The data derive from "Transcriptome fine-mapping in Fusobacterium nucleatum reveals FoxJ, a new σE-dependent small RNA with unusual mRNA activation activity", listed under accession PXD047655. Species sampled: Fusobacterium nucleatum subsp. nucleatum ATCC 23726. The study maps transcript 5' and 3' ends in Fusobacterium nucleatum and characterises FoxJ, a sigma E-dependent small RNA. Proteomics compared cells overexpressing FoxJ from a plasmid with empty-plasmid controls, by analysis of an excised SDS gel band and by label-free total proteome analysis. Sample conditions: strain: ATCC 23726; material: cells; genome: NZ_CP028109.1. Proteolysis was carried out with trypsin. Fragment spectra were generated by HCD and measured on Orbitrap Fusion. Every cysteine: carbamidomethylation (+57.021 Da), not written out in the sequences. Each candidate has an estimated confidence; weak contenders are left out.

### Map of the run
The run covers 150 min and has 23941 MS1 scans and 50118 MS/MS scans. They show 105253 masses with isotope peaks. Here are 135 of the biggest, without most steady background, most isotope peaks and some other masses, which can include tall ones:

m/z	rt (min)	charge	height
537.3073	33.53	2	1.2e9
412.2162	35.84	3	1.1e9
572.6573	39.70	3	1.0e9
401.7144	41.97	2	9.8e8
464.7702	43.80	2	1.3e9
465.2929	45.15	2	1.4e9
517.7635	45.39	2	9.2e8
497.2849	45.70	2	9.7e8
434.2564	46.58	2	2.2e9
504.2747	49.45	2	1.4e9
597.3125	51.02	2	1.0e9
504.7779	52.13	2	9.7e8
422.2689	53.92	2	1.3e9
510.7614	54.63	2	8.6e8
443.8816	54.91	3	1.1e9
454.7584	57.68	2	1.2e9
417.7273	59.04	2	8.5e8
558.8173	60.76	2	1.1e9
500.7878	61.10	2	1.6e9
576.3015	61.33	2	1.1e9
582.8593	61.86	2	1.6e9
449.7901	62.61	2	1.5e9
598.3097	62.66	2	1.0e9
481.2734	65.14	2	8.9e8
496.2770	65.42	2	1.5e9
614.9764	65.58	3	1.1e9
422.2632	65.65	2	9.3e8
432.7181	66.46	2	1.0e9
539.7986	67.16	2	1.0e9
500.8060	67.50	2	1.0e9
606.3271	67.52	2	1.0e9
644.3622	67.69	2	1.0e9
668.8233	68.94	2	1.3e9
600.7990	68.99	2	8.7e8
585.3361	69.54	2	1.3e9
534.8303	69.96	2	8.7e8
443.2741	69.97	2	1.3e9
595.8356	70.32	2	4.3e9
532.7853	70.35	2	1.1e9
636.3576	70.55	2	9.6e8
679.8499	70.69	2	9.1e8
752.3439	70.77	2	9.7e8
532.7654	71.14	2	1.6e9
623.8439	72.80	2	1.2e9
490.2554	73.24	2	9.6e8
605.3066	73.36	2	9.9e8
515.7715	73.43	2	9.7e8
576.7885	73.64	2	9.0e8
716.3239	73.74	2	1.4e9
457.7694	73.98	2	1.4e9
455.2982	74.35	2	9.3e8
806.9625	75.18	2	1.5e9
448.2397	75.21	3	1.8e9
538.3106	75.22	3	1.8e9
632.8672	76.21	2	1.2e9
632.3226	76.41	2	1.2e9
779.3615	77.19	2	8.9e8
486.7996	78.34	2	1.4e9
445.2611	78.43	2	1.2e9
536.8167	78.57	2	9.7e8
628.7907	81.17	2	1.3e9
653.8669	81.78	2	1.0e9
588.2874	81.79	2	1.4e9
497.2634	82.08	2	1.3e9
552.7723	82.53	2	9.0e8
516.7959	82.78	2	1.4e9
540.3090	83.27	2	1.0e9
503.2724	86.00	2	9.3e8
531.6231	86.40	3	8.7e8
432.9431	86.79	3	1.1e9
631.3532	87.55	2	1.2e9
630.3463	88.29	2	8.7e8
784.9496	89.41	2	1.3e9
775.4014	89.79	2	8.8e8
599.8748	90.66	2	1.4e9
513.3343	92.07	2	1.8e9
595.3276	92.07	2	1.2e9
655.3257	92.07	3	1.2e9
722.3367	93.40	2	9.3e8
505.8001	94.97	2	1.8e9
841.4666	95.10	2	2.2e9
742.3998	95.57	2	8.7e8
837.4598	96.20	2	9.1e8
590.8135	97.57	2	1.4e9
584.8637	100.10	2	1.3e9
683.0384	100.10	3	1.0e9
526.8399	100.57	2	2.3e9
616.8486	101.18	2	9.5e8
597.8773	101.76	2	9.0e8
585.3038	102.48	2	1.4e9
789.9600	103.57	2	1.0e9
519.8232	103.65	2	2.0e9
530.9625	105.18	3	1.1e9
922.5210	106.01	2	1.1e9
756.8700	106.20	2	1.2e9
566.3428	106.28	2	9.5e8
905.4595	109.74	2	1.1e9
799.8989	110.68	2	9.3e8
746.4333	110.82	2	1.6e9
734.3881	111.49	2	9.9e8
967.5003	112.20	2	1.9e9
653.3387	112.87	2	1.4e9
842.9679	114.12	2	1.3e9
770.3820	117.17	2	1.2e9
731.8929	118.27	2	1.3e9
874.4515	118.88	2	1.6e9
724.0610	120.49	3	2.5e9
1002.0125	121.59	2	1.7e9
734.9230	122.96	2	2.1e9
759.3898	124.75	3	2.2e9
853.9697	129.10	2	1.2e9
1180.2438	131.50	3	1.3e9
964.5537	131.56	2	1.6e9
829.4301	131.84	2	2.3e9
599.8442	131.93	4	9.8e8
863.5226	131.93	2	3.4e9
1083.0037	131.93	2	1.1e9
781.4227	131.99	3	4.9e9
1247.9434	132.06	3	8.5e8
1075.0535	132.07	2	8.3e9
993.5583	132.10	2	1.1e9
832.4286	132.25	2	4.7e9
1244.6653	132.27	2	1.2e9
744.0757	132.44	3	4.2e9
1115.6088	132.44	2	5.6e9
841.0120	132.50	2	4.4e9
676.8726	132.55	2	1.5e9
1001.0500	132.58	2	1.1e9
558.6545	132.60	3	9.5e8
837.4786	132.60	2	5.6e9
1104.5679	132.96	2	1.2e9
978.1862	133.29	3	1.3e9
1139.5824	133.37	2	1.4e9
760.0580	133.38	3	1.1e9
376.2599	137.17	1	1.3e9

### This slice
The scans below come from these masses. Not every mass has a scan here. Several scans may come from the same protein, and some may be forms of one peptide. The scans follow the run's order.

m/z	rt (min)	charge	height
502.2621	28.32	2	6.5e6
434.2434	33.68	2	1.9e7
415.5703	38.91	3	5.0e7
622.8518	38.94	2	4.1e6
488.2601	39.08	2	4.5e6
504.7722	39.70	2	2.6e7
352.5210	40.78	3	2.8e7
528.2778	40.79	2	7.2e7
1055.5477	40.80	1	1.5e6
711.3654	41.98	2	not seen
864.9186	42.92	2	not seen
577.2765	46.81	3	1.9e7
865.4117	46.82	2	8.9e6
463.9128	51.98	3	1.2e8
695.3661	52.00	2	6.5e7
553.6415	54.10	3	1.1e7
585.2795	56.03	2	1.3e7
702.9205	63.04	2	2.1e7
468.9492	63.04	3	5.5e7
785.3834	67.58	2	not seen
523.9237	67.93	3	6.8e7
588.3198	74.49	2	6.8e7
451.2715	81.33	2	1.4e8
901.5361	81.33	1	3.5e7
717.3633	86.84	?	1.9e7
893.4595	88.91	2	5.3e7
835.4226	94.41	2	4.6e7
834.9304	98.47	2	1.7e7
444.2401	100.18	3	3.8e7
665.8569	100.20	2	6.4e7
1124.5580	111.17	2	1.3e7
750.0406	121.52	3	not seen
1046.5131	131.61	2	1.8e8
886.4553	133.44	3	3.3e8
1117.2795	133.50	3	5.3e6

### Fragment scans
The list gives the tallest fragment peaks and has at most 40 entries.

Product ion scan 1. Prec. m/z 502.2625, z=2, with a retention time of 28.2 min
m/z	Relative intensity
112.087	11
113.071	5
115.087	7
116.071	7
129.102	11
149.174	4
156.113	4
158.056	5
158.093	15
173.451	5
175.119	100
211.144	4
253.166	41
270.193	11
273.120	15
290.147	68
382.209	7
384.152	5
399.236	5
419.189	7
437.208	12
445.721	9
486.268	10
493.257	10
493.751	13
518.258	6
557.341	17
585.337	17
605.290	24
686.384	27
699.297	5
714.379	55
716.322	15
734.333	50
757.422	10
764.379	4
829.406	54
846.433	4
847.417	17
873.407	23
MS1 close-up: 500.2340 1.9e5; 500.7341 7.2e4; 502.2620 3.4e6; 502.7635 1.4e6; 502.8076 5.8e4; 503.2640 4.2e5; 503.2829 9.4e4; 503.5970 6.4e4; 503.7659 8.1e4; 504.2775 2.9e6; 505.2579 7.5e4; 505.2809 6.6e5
Proposed peptides:
1) IRESVEDR	0.99
Protein: Adenylosuccinate synthetase (purA, P58793)
Peak labels: 175.119 = y1, 290.147 = y2, 419.189 = y3, 518.258 = y4, 605.290 = y5, 734.333 = y6, 445.721 = y7^2+, 270.193 = b2, 399.236 = b3, 486.268 = b4, 585.337 = b5, 714.379 = b6, 829.406 = b7, 158.093 = y1-17, 273.120 = y2-17, 716.322 = y6-18, 873.407 = y7-17, 437.208 = y7-17^2+, 253.166 = b2-17, 382.209 = b3-17, 557.341 = a5, 686.384 = a6, 493.257 = precursor-18^2+, 493.751 = precursor-17^2+, 112.087 = imm. R-17

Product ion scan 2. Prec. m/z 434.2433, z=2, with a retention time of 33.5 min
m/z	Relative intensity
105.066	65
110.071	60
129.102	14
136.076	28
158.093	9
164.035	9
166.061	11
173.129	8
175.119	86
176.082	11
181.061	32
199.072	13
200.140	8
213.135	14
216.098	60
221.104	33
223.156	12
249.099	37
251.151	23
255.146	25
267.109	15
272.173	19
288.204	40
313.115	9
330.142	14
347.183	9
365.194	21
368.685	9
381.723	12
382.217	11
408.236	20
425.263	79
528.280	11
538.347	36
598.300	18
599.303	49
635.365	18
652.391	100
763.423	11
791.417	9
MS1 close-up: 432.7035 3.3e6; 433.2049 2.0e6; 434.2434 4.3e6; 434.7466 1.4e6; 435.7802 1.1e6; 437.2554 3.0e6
Proposed peptides:
1) SQNIHIR	0.99
Protein: Adenylosuccinate synthetase (purA, P58793)
Peak labels: 175.119 = y1, 288.204 = y2, 425.263 = y3, 538.347 = y4, 652.391 = y5, 216.098 = b2, 330.142 = b3, 158.093 = y1-17, 408.236 = y3-17, 635.365 = y5-17, 763.423 = y6-17, 382.217 = y6-17^2+, 199.072 = b2-17, 313.115 = b3-17, 223.156 = int. IH-28, 251.151 = int. IH, 365.194 = int. NIH, 110.071 = imm. H

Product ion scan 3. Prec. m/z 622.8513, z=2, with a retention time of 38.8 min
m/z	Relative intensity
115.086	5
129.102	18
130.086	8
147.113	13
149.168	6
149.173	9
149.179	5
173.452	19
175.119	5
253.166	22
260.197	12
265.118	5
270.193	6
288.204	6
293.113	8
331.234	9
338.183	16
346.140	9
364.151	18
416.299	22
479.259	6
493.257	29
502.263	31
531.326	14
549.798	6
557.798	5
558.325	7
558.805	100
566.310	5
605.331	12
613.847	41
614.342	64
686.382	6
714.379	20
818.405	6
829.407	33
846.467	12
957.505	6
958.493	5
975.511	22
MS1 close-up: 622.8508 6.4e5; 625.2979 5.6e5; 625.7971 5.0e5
Against scan 1, this peptide measures about 241.18 Da heavier. Shared peaks include that scan's b2, b6 and b7. Shifted by that mass, divided by the ion's charge: scan 1's y1 to 416.299 (y3 here), y2 to 531.326 (y4 here), y5 to 846.467 (y7 here), y6 to 975.511 (y8 here), y7^2+ to 566.310 (y9^2+ here).
Proposed peptides:
1) IRESVEDRIK	0.99
Protein: Adenylosuccinate synthetase (purA, P58793)
Peak labels: 147.113 = y1, 260.197 = y2, 416.299 = y3, 531.326 = y4, 846.467 = y7, 975.511 = y8, 566.310 = y9^2+, 270.193 = b2, 714.379 = b6, 829.407 = b7, 493.257 = b8^2+, 549.798 = b9^2+, 129.102 = y1-18, 130.086 = y1-17, 957.505 = y8-18, 958.493 = y8-17, 479.259 = y8-18^2+, 557.798 = y9-17^2+, 253.166 = b2-17, 686.382 = a6, 613.847 = precursor-18^2+, 614.342 = precursor-17^2+

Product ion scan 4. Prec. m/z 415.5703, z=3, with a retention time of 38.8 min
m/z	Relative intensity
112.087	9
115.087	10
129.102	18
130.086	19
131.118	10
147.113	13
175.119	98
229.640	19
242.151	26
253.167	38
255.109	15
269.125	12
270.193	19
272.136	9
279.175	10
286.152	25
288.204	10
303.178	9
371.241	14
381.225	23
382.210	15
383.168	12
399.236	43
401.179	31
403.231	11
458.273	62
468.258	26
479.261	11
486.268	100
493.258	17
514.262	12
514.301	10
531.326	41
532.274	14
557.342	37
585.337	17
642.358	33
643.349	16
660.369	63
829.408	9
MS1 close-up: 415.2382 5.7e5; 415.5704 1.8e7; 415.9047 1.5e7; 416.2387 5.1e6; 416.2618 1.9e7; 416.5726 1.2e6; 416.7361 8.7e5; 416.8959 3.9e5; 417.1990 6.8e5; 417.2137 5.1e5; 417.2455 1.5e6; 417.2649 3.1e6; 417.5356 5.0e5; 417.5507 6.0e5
Same neutral mass as scan 3, at another charge and at about the same time. Recurring here: scan 3's b2, b7, b8^2+, y1 and y4.
Proposed peptides:
1) IRESVEDRIK	0.99
Protein: Adenylosuccinate synthetase (purA, P58793)
Peak labels: 147.113 = y1, 531.326 = y4, 660.369 = y5, 270.193 = b2, 399.236 = b3, 486.268 = b4, 585.337 = b5, 829.408 = b7, 493.258 = b8^2+, 129.102 = y1-18, 130.086 = y1-17, 514.301 = y4-17, 642.358 = y5-18, 643.349 = y5-17, 253.167 = b2-17, 381.225 = b3-18, 382.210 = b3-17, 468.258 = b4-18, 371.241 = a3, 458.273 = a4, 557.342 = a5, 272.136 = int. DR, 286.152 = int. RE, 383.168 = int. EDR-18, 401.179 = int. EDR, 514.262 = int. EDRI, 112.087 = imm. R-17

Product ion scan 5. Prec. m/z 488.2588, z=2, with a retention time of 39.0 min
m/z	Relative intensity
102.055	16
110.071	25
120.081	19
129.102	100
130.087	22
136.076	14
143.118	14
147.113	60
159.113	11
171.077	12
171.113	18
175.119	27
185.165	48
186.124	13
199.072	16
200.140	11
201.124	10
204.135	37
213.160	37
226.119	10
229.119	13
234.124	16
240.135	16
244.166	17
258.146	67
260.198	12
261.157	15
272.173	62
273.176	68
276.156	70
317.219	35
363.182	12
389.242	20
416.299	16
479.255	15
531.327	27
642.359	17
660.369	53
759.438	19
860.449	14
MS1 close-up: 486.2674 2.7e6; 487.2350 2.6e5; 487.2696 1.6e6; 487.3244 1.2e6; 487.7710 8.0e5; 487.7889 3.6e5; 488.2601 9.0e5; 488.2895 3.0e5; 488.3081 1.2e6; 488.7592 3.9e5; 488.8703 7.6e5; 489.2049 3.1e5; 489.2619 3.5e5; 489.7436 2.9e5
Compared with scan 3, this peptide measures about 269.19 Da lighter. Shared peaks include scan 3's y1, y2, y3 and y4.
Proposed peptides:
1) ESVEDRIK	0.99
Protein: Adenylosuccinate synthetase (purA, P58793)
Peak labels: 147.113 = y1, 260.198 = y2, 416.299 = y3, 531.327 = y4, 660.369 = y5, 759.438 = y6, 129.102 = y1-18, 130.087 = y1-17, 642.359 = y5-18, 199.072 = b2-18, 102.055 = a1, 479.255 = precursor-18^2+

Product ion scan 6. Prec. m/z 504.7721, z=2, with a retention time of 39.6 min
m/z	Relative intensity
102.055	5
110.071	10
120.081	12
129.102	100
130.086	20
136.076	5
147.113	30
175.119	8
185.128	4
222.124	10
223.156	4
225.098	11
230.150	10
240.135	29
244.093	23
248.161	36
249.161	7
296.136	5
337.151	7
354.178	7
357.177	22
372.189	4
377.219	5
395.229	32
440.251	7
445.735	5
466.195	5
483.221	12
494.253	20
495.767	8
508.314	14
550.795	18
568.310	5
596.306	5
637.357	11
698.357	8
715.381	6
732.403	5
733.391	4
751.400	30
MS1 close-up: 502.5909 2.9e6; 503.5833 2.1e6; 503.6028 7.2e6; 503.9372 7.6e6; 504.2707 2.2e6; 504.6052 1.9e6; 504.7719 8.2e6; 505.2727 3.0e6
Proposed peptides:
1) EKNEIFTK	0.99
Protein: Adenylosuccinate synthetase (purA, P58793)
Peak labels: 147.113 = y1, 248.161 = y2, 395.229 = y3, 508.314 = y4, 637.357 = y5, 751.400 = y6, 440.251 = y7^2+, 372.189 = b3, 129.102 = y1-18, 130.086 = y1-17, 377.219 = y3-18, 733.391 = y6-18, 240.135 = b2-18, 354.178 = b3-18, 483.221 = b4-18, 596.306 = b5-18, 102.055 = a1, 230.150 = a2, 495.767 = precursor-18^2+, 244.093 = int. NE, 357.177 = int. NEI, 120.081 = imm. F

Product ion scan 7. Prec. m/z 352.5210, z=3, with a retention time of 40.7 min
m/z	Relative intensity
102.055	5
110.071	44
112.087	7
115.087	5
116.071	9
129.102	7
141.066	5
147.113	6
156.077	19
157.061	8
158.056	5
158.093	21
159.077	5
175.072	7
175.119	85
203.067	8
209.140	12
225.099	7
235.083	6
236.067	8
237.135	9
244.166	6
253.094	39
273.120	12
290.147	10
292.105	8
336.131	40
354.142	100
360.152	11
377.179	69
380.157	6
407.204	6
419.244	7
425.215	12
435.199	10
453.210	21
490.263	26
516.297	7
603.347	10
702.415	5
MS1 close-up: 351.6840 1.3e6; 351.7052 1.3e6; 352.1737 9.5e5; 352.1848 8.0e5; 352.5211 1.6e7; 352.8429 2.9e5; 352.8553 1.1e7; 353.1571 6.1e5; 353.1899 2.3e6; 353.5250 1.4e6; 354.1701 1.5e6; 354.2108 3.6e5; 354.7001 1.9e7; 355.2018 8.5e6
Proposed peptides:
1) TDHVIISDR	0.99
Protein: Adenylosuccinate synthetase (purA, P58793)
Peak labels: 175.119 = y1, 290.147 = y2, 377.179 = y3, 490.263 = y4, 603.347 = y5, 702.415 = y6, 354.142 = b3, 453.210 = b4, 158.093 = y1-17, 273.120 = y2-17, 360.152 = y3-17, 336.131 = b3-18, 435.199 = b4-18, 425.215 = a4, 175.072 = int. SD-28, 203.067 = int. SD, 209.140 = int. HV-28, 225.099 = int. DH-28, 237.135 = int. HV, 253.094 = int. DH, 110.071 = imm. H, 112.087 = imm. R-17

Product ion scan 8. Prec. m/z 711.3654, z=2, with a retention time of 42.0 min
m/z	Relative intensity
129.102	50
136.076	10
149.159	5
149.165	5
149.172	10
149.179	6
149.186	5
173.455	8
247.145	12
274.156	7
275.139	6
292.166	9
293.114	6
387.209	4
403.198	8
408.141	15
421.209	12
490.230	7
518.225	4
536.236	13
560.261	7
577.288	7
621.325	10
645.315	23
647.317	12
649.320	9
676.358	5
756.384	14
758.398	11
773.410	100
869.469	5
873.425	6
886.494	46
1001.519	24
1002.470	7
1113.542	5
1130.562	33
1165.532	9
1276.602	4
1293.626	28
Proposed peptides:
1) KYEDLPVNCRK	0.99
Protein: Adenylosuccinate synthetase (purA, P58793)
Peak labels: 577.288 = y4, 676.358 = y5, 773.410 = y6, 387.209 = y6^2+, 886.494 = y7, 1001.519 = y8, 1130.562 = y9, 1293.626 = y10, 647.317 = y10^2+, 292.166 = b2, 421.209 = b3, 536.236 = b4, 649.320 = b5, 560.261 = b9^2+, 129.102 = y1-18, 756.384 = y6-17, 869.469 = y7-17, 1113.542 = y9-17, 1276.602 = y10-17, 274.156 = b2-18, 275.139 = b2-17, 403.198 = b3-18, 518.225 = b4-18, 621.325 = a5, 293.114 = int. YE, 408.141 = int. YED, 136.076 = imm. Y

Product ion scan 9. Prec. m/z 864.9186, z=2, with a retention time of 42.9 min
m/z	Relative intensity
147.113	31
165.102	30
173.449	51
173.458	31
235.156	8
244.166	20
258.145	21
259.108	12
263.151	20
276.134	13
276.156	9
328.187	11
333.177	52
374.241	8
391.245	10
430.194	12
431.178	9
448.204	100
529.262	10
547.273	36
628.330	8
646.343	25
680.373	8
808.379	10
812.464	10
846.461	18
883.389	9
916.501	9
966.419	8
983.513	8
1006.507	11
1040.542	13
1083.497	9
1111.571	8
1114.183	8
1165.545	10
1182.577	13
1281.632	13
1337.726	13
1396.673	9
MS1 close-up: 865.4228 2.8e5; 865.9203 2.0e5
Proposed peptides:
1) FQGGNNAGHTVVVDGEK	0.99
Protein: Adenylosuccinate synthetase (purA, P58793)
Peak labels: 147.113 = y1, 276.156 = y2, 333.177 = y3, 448.204 = y4, 547.273 = y5, 646.343 = y6, 846.461 = y8, 983.513 = y9, 1040.542 = y10, 1111.571 = y11, 276.134 = b2, 883.389 = b9, 1083.497 = b11, 1182.577 = b12, 1281.632 = b13, 1396.673 = b14, 258.145 = y2-18, 430.194 = y4-18, 431.178 = y4-17, 529.262 = y5-18, 628.330 = y6-18, 259.108 = b2-17, 966.419 = b10-18, 1165.545 = b12-17

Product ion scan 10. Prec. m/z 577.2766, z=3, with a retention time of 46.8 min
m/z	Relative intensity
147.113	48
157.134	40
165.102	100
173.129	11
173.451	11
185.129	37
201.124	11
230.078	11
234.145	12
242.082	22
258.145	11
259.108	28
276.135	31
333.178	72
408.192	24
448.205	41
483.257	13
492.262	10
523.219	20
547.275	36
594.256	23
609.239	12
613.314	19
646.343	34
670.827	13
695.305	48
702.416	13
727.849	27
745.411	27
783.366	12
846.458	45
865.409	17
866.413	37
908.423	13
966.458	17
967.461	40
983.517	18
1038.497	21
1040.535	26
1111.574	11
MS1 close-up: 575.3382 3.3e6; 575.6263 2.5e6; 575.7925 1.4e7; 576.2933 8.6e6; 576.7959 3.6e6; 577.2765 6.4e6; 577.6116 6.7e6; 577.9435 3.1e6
Relative to scan 9, the neutral mass is about 0.99 Da heavier. Recurring here: that scan's y3, y4, y5, y6, y8, y9, y10 and y11.
Proposed peptides:
1) FQGGN[Deamidated]NAGHTVVVDGEK	0.90
2) FQGGNN[Deamidated]AGHTVVVDGEK	0.05
Protein: Adenylosuccinate synthetase (purA, P58793)
Peak labels under the best match: 147.113 = y1, 333.178 = y3, 448.205 = y4, 547.275 = y5, 646.343 = y6, 745.411 = y7, 846.458 = y8, 983.517 = y9, 492.262 = y9^2+, 1040.535 = y10, 1111.574 = y11, 613.314 = y12^2+, 670.827 = y13^2+, 276.135 = b2, 258.145 = y2-18, 483.257 = y9-18^2+, 259.108 = b2-17, 865.409 = precursor^2+, 173.129 = int. TV-28, 201.124 = int. TV, 230.078 = int. N[Deamidated]N

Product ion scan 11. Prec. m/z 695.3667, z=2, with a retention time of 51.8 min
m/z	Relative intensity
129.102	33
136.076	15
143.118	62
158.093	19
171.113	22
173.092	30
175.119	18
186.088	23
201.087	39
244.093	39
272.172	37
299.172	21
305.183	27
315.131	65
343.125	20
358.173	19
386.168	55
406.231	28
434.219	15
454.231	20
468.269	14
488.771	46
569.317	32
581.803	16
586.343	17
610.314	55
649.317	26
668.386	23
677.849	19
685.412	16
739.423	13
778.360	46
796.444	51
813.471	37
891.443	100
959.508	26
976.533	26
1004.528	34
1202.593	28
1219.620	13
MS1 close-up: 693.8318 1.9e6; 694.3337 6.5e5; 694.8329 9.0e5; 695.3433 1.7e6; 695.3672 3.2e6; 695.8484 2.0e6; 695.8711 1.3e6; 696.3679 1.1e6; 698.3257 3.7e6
Proposed peptides:
1) GIGGEYGAVTGRPR	0.99
Protein: Adenylosuccinate synthetase (purA, P58793)
Peak labels: 175.119 = y1, 272.172 = y2, 586.343 = y5, 685.412 = y6, 813.471 = y8, 976.533 = y9, 488.771 = y9^2+, 581.803 = y11^2+, 1219.620 = y12, 610.314 = y12^2+, 171.113 = b2, 158.093 = y1-17, 468.269 = y4-17, 569.317 = y5-17, 668.386 = y6-17, 739.423 = y7-17, 796.444 = y8-17, 959.508 = y9-17, 1202.593 = y12-17, 143.118 = a2, 244.093 = int. GGE, 136.076 = imm. Y
Likely also present: AENAIIENETTGK/2 at m/z 695.35, with 201.087 = b2, 305.183 = y3, 315.131 = b3, 386.168 = b4, 406.231 = y4, 649.317 = y6, 778.360 = y7, 891.443 = y8, 1004.528 = y9

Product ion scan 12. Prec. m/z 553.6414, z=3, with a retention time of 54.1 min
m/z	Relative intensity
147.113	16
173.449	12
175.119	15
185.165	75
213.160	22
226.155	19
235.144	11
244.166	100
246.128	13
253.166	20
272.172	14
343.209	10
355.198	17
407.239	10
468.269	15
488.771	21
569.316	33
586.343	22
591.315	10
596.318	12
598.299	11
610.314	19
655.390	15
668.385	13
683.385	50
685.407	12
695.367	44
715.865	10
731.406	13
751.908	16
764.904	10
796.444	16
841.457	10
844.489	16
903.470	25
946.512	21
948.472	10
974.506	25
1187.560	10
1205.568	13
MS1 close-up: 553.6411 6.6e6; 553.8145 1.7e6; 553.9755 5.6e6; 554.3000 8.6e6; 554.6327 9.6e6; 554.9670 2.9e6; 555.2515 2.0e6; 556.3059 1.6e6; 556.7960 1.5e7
Relative to scan 11, the neutral mass is about 269.18 Da heavier. The peaks in common include that scan's y1, y2, y5, y6, y9^2+ and y12^2+.
Proposed peptides:
1) IRGIGGEYGAVTGRPR	0.99
Protein: Adenylosuccinate synthetase (purA, P58793)
Peak labels: 175.119 = y1, 272.172 = y2, 586.343 = y5, 685.407 = y6, 343.209 = y6^2+, 407.239 = y8^2+, 488.771 = y9^2+, 610.314 = y12^2+, 695.367 = y14^2+, 683.385 = b7, 903.470 = b9, 974.506 = b10, 468.269 = y4-17, 569.316 = y5-17, 668.385 = y6-17, 796.444 = y8-17, 764.904 = y15-17^2+, 253.166 = b2-17, 655.390 = a7, 946.512 = a10

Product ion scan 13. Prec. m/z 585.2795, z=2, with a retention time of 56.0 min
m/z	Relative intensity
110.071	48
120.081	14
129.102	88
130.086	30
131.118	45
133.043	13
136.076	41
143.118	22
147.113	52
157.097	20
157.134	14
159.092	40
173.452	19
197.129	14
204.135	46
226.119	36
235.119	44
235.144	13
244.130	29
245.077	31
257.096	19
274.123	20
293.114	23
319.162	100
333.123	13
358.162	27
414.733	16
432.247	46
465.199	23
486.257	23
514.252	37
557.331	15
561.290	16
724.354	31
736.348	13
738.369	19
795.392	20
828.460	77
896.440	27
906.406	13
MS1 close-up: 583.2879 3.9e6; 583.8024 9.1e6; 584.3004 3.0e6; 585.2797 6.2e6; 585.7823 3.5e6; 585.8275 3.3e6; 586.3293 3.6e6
Proposed peptides:
1) ICTAYEIDGK	0.99
Protein: a variant or close relative of Adenylosuccinate synthetase (purA, P58793)
Peak labels: 147.113 = y1, 204.135 = y2, 319.162 = y3, 432.247 = y4, 561.290 = y5, 724.354 = y6, 795.392 = y7, 896.440 = y8, 274.123 = b2, 129.102 = y1-18, 130.086 = y1-17, 333.123 = int. CTA, 358.162 = int. EID, 465.199 = int. TAYE, 133.043 = imm. C(cam), 136.076 = imm. Y

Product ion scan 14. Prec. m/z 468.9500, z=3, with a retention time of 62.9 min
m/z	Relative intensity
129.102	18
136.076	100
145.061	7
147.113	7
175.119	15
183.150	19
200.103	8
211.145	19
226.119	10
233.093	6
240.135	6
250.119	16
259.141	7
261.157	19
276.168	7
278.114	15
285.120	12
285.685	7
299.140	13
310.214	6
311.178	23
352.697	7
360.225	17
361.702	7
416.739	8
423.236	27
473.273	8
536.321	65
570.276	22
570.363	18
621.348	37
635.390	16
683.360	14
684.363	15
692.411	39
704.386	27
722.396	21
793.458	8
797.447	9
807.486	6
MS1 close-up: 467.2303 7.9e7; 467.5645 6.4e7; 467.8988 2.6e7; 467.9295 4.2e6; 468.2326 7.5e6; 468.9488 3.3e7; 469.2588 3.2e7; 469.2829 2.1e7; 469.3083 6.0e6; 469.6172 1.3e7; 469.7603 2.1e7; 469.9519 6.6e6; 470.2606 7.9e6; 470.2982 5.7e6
Proposed peptides:
1) HRIVDTIPIVNK	0.99
Protein: a variant or close relative of Adenylosuccinate synthetase (purA, P58793)
Peak labels: 147.113 = y1, 261.157 = y2, 360.225 = y3, 570.363 = y5, 285.685 = y5^2+, 621.348 = b5, 311.178 = b5^2+, 722.396 = b6, 361.702 = b6^2+, 129.102 = y1-18, 704.386 = b6-18, 352.697 = b6-18^2+, 310.214 = int. PIV

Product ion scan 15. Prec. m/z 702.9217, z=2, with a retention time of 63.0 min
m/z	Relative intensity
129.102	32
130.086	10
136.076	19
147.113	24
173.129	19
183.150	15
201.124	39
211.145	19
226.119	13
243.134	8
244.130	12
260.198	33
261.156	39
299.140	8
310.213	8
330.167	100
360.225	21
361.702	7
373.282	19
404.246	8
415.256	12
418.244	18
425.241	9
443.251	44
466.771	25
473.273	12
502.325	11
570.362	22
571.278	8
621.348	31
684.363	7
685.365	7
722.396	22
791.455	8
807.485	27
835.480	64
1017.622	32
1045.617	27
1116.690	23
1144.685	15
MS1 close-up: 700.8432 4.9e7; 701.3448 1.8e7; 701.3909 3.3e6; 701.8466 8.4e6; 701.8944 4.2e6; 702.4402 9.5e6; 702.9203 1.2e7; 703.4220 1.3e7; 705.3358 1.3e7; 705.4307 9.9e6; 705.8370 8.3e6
The same neutral mass as scan 14, in a different charge state and at about the same time. Recurring here: that scan's b5, b6, b6^2+, y1, y2, y3 and y5.
Proposed peptides:
1) HRIVDTIPIVNK	0.99
Protein: a variant or close relative of Adenylosuccinate synthetase (purA, P58793)
Peak labels: 147.113 = y1, 261.156 = y2, 360.225 = y3, 570.362 = y5, 621.348 = b5, 722.396 = b6, 361.702 = b6^2+, 835.480 = b7, 418.244 = b7^2+, 466.771 = b8^2+, 1045.617 = b9, 1144.685 = b10, 129.102 = y1-18, 130.086 = y1-17, 244.130 = y2-17, 807.485 = a7, 1017.622 = a9, 1116.690 = a10, 310.213 = int. PIV, 330.167 = int. DTI

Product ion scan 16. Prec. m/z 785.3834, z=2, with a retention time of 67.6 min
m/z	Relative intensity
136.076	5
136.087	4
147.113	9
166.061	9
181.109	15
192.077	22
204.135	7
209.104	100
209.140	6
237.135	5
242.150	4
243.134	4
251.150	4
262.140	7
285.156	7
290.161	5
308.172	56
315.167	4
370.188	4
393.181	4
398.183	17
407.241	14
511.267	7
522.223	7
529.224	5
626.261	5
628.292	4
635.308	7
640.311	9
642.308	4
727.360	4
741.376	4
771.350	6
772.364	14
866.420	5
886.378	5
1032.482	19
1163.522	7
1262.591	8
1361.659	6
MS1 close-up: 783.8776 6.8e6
Proposed peptides:
1) AHVVMPYHIEMDK	0.99
Protein: a variant or close relative of Adenylosuccinate synthetase (purA, P58793)
Peak labels: 147.113 = y1, 262.140 = y2, 393.181 = y3, 522.223 = y4, 635.308 = y5, 772.364 = y6, 1032.482 = y8, 1163.522 = y9, 1262.591 = y10, 1361.659 = y11, 209.104 = b2, 308.172 = b3, 407.241 = b4, 290.161 = b3-18, 181.109 = a2, 209.140 = int. HV-28, 237.135 = int. HV, 243.134 = int. IE, 251.150 = int. HI, 398.183 = int. PYH, 511.267 = int. PYHI, 529.224 = int. MPYH, 640.311 = int. PYHIE, 771.350 = int. PYHIEM, 136.076 = imm. Y

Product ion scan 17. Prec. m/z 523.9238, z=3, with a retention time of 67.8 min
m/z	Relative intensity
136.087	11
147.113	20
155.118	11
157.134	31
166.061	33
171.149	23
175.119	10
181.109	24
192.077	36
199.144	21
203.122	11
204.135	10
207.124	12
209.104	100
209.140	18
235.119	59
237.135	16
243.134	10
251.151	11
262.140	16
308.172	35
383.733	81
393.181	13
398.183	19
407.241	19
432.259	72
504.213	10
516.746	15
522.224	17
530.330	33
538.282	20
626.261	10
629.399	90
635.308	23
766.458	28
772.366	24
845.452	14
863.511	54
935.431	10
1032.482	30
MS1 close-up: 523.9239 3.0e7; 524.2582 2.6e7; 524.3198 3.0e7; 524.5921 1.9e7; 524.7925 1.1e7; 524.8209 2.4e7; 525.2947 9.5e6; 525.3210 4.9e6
The same neutral mass as scan 16, at another charge and at about the same time. Shared peaks include that scan's b4, y1, y2, y3, y4, y5, y6 and y8.
Proposed peptides:
1) AHVVMPYHIEMDK	0.99
Protein: a variant or close relative of Adenylosuccinate synthetase (purA, P58793)
Peak labels: 147.113 = y1, 262.140 = y2, 393.181 = y3, 522.224 = y4, 635.308 = y5, 772.366 = y6, 935.431 = y7, 1032.482 = y8, 516.746 = y8^2+, 209.104 = b2, 308.172 = b3, 407.241 = b4, 538.282 = b5, 504.213 = y4-18, 181.109 = a2, 398.183 = int. PYH
Likely also present: AIPHVEIIR/2 at m/z 524.32, with 175.119 = y1, 530.330 = y4, 629.399 = y5, 766.458 = y6, 863.511 = y7

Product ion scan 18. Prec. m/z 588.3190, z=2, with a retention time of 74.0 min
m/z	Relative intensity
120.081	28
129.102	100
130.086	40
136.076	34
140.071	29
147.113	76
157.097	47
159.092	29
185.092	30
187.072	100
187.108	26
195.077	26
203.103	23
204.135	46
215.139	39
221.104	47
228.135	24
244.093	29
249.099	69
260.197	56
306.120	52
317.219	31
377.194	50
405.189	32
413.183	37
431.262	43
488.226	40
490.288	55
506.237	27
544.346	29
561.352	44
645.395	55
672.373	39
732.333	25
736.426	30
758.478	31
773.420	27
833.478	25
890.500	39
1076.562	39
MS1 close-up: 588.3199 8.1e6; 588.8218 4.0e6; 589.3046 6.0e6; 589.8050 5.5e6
Proposed peptides:
1) VGEGPFVTEIK	0.99
Protein: Adenylosuccinate synthetase (purA, P58793)
Peak labels: 147.113 = y1, 260.197 = y2, 490.288 = y4, 736.426 = y6, 833.478 = y7, 890.500 = y8, 1076.562 = y10, 157.097 = b2, 130.086 = y1-17, 129.102 = a2, 244.093 = int. GEG, 120.081 = imm. F
Likely also present: ETGELTLNLGK/2 at m/z 587.82, with 204.135 = y2, 317.219 = y3, 431.262 = y4, 544.346 = y5, 645.395 = y6, 758.478 = y7

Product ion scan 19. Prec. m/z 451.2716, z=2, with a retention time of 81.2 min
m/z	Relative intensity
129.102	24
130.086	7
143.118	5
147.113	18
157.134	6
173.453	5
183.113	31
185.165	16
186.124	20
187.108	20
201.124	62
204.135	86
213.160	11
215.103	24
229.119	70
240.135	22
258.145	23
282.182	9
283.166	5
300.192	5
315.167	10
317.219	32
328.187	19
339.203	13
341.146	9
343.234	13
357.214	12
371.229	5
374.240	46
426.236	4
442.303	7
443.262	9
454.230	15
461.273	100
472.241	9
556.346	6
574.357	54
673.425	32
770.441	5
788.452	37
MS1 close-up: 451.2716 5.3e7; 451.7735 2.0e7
Proposed peptides:
1) IDVLSGLGK	0.99
Protein: Adenylosuccinate synthetase (purA, P58793)
Peak labels: 147.113 = y1, 204.135 = y2, 317.219 = y3, 374.240 = y4, 461.273 = y5, 574.357 = y6, 673.425 = y7, 788.452 = y8, 229.119 = b2, 328.187 = b3, 129.102 = y1-18, 130.086 = y1-17, 186.124 = y2-18, 187.108 = y2-17, 357.214 = y4-17, 443.262 = y5-18, 556.346 = y6-18, 770.441 = y8-18, 201.124 = a2, 300.192 = a3, 185.165 = int. VL-28, 213.160 = int. VL, 215.103 = int. DV, 240.135 = int. LSG-18, 258.145 = int. LSG, 315.167 = int. SGLG, 371.229 = int. LSGL

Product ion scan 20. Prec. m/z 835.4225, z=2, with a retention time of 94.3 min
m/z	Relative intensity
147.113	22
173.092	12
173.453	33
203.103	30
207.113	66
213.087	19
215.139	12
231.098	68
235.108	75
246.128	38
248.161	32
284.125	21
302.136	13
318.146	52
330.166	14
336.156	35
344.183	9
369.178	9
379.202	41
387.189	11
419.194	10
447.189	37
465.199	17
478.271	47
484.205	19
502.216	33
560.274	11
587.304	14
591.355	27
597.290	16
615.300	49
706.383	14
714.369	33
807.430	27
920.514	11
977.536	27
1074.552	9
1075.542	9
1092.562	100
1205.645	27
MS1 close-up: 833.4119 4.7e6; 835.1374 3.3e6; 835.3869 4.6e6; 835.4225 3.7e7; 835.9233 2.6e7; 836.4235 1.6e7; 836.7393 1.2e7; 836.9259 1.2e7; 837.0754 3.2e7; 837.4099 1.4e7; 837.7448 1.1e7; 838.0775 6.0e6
Proposed peptides:
1) YATEIN[Deamidated]GLTDIVMTK	0.99
Protein: Adenylosuccinate synthetase (purA, P58793)
Peak labels: 147.113 = y1, 248.161 = y2, 379.202 = y3, 478.271 = y4, 591.355 = y5, 706.383 = y6, 807.430 = y7, 920.514 = y8, 977.536 = y9, 1092.562 = y10, 1205.645 = y11, 235.108 = b2, 336.156 = b3, 465.199 = b4, 1074.552 = y10-18, 1075.542 = y10-17, 318.146 = b3-18, 447.189 = b4-18, 560.274 = b5-18, 207.113 = a2, 173.092 = int. AT, 203.103 = int. TE-28, 213.087 = int. TE-18, 215.139 = int. LT, 231.098 = int. TE, 284.125 = int. ATE-18, 302.136 = int. ATE, 330.166 = int. LTD, 344.183 = int. TEI, 387.189 = int. N[Deamidated]GLT

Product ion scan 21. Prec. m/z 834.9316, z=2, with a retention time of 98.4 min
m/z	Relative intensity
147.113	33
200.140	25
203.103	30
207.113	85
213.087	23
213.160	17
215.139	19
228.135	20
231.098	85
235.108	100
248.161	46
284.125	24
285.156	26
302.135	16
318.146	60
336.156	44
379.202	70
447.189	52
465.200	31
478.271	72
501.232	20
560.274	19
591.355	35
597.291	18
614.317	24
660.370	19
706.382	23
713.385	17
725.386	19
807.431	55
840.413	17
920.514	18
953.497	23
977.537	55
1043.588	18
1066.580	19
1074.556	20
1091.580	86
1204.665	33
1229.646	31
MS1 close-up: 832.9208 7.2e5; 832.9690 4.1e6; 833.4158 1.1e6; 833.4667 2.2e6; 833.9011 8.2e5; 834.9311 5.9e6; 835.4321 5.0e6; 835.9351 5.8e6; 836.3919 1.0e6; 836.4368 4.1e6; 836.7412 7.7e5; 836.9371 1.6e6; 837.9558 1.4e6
Against scan 20, this peptide measures about 0.98 Da lighter. Recurring here: scan 20's y2, y3, y4, y5, y6, y7, y8 and y9. Moved by the same mass: that scan's y10 to 1091.580, y11 to 1204.665.
Proposed peptides:
1) YATEINGLTDIVMTK	0.99
Protein: Adenylosuccinate synthetase (purA, P58793)
Peak labels: 147.113 = y1, 248.161 = y2, 379.202 = y3, 478.271 = y4, 591.355 = y5, 706.382 = y6, 807.431 = y7, 920.514 = y8, 977.537 = y9, 1091.580 = y10, 1204.665 = y11, 235.108 = b2, 336.156 = b3, 465.200 = b4, 1074.556 = y10-17, 318.146 = b3-18, 447.189 = b4-18, 560.274 = b5-18, 207.113 = a2, 200.140 = int. IN-28, 203.103 = int. TE-28, 213.087 = int. TE-18, 213.160 = int. IV, 215.139 = int. LT, 228.135 = int. IN, 231.098 = int. TE, 284.125 = int. ATE-18, 285.156 = int. ING, 302.135 = int. ATE

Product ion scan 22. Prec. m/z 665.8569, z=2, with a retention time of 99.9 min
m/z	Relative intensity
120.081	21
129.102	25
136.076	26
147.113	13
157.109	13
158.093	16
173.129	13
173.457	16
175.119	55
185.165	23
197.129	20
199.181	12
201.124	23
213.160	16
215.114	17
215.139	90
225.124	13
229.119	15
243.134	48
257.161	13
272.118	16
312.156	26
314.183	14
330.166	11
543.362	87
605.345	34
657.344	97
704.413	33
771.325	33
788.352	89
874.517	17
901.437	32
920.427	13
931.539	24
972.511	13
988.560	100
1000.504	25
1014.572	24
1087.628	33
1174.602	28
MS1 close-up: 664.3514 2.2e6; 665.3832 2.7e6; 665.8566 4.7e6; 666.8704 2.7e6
Proposed peptides:
1) RCGWLDLVVGR	0.99
Protein: Adenylosuccinate synthetase (purA, P58793)
Peak labels: 175.119 = y1, 543.362 = y5, 1014.572 = y9, 1174.602 = y10, 788.352 = b6, 901.437 = b7, 1000.504 = b8, 157.109 = y1-18, 158.093 = y1-17, 215.114 = y2-17, 314.183 = y3-17, 771.325 = b6-17, 972.511 = a8, 657.344 = precursor-17^2+, 185.165 = int. LV-28, 201.124 = int. LD-28, 213.160 = int. LV, 229.119 = int. LD

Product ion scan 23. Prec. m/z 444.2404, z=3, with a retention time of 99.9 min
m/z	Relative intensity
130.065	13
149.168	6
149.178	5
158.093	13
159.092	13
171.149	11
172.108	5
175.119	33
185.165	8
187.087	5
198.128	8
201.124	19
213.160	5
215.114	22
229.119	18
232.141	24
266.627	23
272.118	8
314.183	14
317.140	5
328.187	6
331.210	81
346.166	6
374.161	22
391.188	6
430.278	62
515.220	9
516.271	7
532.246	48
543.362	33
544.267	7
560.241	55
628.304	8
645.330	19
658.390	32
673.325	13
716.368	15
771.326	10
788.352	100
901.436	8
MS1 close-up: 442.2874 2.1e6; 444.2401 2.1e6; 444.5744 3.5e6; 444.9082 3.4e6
Same neutral mass as scan 22, at another charge and at about the same time. The peaks in common include that scan's b6, b7, y1 and y5.
Proposed peptides:
1) RCGWLDLVVGR	0.99
Protein: Adenylosuccinate synthetase (purA, P58793)
Peak labels: 175.119 = y1, 232.141 = y2, 331.210 = y3, 430.278 = y4, 543.362 = y5, 658.390 = y6, 317.140 = b2, 374.161 = b3, 560.241 = b4, 673.325 = b5, 788.352 = b6, 901.436 = b7, 158.093 = y1-17, 215.114 = y2-17, 314.183 = y3-17, 771.326 = b6-17, 346.166 = a3, 532.246 = a4, 645.330 = a5, 185.165 = int. LV-28, 201.124 = int. LD-28, 213.160 = int. LV, 229.119 = int. LD, 328.187 = int. DLV, 159.092 = imm. W

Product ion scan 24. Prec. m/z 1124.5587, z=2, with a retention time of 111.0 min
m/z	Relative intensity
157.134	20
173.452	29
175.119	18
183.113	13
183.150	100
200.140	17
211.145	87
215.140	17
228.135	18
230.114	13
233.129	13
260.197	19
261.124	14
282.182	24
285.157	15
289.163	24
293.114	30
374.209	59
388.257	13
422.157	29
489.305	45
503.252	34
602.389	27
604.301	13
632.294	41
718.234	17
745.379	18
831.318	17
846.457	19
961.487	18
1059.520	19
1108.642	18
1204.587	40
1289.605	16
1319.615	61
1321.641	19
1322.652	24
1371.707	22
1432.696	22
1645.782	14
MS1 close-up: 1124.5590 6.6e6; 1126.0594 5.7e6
Proposed peptides:
1) AIPIYEELDGWDEDITQIK	0.99
Protein: Adenylosuccinate synthetase (purA, P58793)
Peak labels: 260.197 = y2, 388.257 = y3, 489.305 = y4, 602.389 = y5, 846.457 = y7, 961.487 = y8, 1204.587 = y10, 1319.615 = y11, 1432.696 = y12, 282.182 = b3, 157.134 = a2, 374.209 = int. PIY, 422.157 = int. YEE, 503.252 = int. PIYE, 632.294 = int. PIYEE, 745.379 = int. PIYEEL

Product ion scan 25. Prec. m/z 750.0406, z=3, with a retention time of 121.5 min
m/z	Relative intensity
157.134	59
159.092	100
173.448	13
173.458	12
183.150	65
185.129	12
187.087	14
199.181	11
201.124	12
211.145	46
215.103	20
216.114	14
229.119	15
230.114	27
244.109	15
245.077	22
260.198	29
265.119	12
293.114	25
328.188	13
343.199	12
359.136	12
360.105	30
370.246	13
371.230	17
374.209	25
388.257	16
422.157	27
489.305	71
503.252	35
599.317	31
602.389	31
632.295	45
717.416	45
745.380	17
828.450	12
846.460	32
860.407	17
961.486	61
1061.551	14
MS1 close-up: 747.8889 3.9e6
Same neutral mass as scan 24, at another charge, but 11 min later. The peaks in common include that scan's y2, y3, y4, y5, y7 and y8.
Proposed peptides:
1) AIPIYEELDGWDEDITQIK	0.90
Protein: Adenylosuccinate synthetase (purA, P58793)
Peak labels: 260.198 = y2, 388.257 = y3, 489.305 = y4, 602.389 = y5, 717.416 = y6, 846.460 = y7, 961.486 = y8, 185.129 = b2, 370.246 = y3-18, 371.230 = y3-17, 828.450 = y7-18, 157.134 = a2, 183.150 = int. IP-28, 201.124 = int. LD-28, 211.145 = int. IP, 216.114 = int. GW-28, 229.119 = int. LD, 230.114 = int. TQ, 244.109 = int. GW, 245.077 = int. DE, 265.119 = int. YE-28, 293.114 = int. YE, 343.199 = int. ITQ, 359.136 = int. DGW, 360.105 = int. DED, 374.209 = int. PIY, 422.157 = int. YEE, 503.252 = int. PIYE, 632.295 = int. PIYEE, 745.380 = int. PIYEEL, 159.092 = imm. W

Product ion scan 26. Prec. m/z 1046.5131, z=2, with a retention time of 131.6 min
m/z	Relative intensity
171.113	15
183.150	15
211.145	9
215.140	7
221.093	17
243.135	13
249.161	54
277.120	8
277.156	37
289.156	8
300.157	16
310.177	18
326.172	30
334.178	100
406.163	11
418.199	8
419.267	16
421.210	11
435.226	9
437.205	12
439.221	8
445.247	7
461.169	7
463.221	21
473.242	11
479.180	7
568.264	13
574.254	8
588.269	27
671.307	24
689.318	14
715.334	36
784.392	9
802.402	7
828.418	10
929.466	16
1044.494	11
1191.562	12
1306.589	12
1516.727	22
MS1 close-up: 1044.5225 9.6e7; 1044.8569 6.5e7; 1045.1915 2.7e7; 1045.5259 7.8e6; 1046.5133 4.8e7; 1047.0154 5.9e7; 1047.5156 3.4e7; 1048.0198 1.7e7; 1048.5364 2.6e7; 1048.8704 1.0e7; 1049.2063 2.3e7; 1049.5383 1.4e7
Proposed peptides:
1) IYGLEPLDFDTIFEEYK	0.99
Protein: Adenylosuccinate synthetase (purA, P58793)
Peak labels: 310.177 = y2, 439.221 = y3, 568.264 = y4, 715.334 = y5, 828.418 = y6, 929.466 = y7, 1044.494 = y8, 1191.562 = y9, 1306.589 = y10, 1516.727 = y12, 277.156 = b2, 334.178 = b3, 421.210 = y3-18, 249.161 = a2, 171.113 = int. GL, 183.150 = int. PL-28, 211.145 = int. PL, 215.140 = int. TI, 221.093 = int. YG, 243.135 = int. LE, 277.120 = int. FE, 300.157 = int. GLE, 326.172 = int. PLD, 406.163 = int. FEE, 463.221 = int. YGLE, 473.242 = int. PLDF, 479.180 = int. DFDT, 588.269 = int. PLDFD, 689.318 = int. PLDFDT

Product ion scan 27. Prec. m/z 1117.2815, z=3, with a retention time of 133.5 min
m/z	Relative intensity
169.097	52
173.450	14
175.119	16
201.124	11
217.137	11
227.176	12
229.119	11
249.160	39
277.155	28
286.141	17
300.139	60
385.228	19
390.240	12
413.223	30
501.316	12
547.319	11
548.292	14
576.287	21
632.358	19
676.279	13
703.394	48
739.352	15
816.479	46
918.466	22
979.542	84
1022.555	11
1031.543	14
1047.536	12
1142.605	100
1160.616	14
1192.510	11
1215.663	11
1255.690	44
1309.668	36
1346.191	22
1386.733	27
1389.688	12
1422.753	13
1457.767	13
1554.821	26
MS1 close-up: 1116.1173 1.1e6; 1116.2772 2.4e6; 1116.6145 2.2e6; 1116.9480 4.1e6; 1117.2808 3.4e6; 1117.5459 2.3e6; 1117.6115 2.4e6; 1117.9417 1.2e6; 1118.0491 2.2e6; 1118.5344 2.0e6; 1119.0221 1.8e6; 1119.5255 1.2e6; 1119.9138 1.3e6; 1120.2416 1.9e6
Proposed peptides:
1) YLERVQEILACPISVVSVGPDRSQNIHIR at M+1	0.55
Protein: a variant or close relative of Adenylosuccinate synthetase (purA, P58793), if the peptide is right
Peak labels: 175.119 = y1, 277.155 = b2, 918.466 = b7, 1031.543 = b8, 1215.663 = b10, 979.542 = b17^2+, 249.160 = a2

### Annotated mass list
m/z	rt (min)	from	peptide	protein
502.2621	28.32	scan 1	IRESVEDR	purA
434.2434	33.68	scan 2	SQNIHIR	purA
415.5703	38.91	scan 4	IRESVEDRIK	purA
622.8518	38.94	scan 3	IRESVEDRIK	purA
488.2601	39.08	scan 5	ESVEDRIK	purA
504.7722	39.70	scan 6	EKNEIFTK	purA
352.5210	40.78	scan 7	TDHVIISDR	purA
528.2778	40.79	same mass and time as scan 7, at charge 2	TDHVIISDR	purA
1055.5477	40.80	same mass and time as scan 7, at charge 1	TDHVIISDR	purA
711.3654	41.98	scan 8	KYEDLPVNCRK	purA
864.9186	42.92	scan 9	FQGGNNAGHTVVVDGEK	purA
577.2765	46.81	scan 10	FQGGN[Deamidated]NAGHTVVVDGEK (site uncertain)	purA
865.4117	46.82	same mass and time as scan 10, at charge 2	FQGGN[Deamidated]NAGHTVVVDGEK (site uncertain)	purA
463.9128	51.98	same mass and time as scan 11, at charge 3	GIGGEYGAVTGRPR	purA
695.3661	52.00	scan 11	GIGGEYGAVTGRPR	purA
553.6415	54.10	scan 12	IRGIGGEYGAVTGRPR	purA
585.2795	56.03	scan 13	ICTAYEIDGK	a variant or close relative of purA
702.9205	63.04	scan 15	HRIVDTIPIVNK	a variant or close relative of purA
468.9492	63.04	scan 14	HRIVDTIPIVNK	a variant or close relative of purA
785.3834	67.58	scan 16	AHVVMPYHIEMDK	a variant or close relative of purA
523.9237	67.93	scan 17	AHVVMPYHIEMDK	a variant or close relative of purA
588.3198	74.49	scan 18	VGEGPFVTEIK	purA
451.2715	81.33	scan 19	IDVLSGLGK	purA
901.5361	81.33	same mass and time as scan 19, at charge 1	IDVLSGLGK	purA
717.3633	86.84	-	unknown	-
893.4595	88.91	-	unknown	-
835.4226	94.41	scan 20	YATEIN[Deamidated]GLTDIVMTK	purA
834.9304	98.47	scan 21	YATEINGLTDIVMTK	purA
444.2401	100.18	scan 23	RCGWLDLVVGR	purA
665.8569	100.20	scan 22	RCGWLDLVVGR	purA
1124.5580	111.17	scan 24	AIPIYEELDGWDEDITQIK	purA
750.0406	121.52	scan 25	AIPIYEELDGWDEDITQIK	purA
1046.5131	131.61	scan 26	IYGLEPLDFDTIFEEYK	purA
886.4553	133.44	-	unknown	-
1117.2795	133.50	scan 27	YLERVQEILACPISVVSVGPDRSQNIHIR at M+1 (uncertain)	a variant or close relative of purA, if the peptide is right

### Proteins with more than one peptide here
- Scans 1, 2, 3, 4, 5, 6, 7, 8, 9, 10, 11, 12, 13, 14, 15, 16, 17, 18, 19, 20, 21, 22, 23, 24, 25 and 26: 19 peptides of Adenylosuccinate synthetase (purA, P58793) or of its close relatives. Scan 27 may belong here too.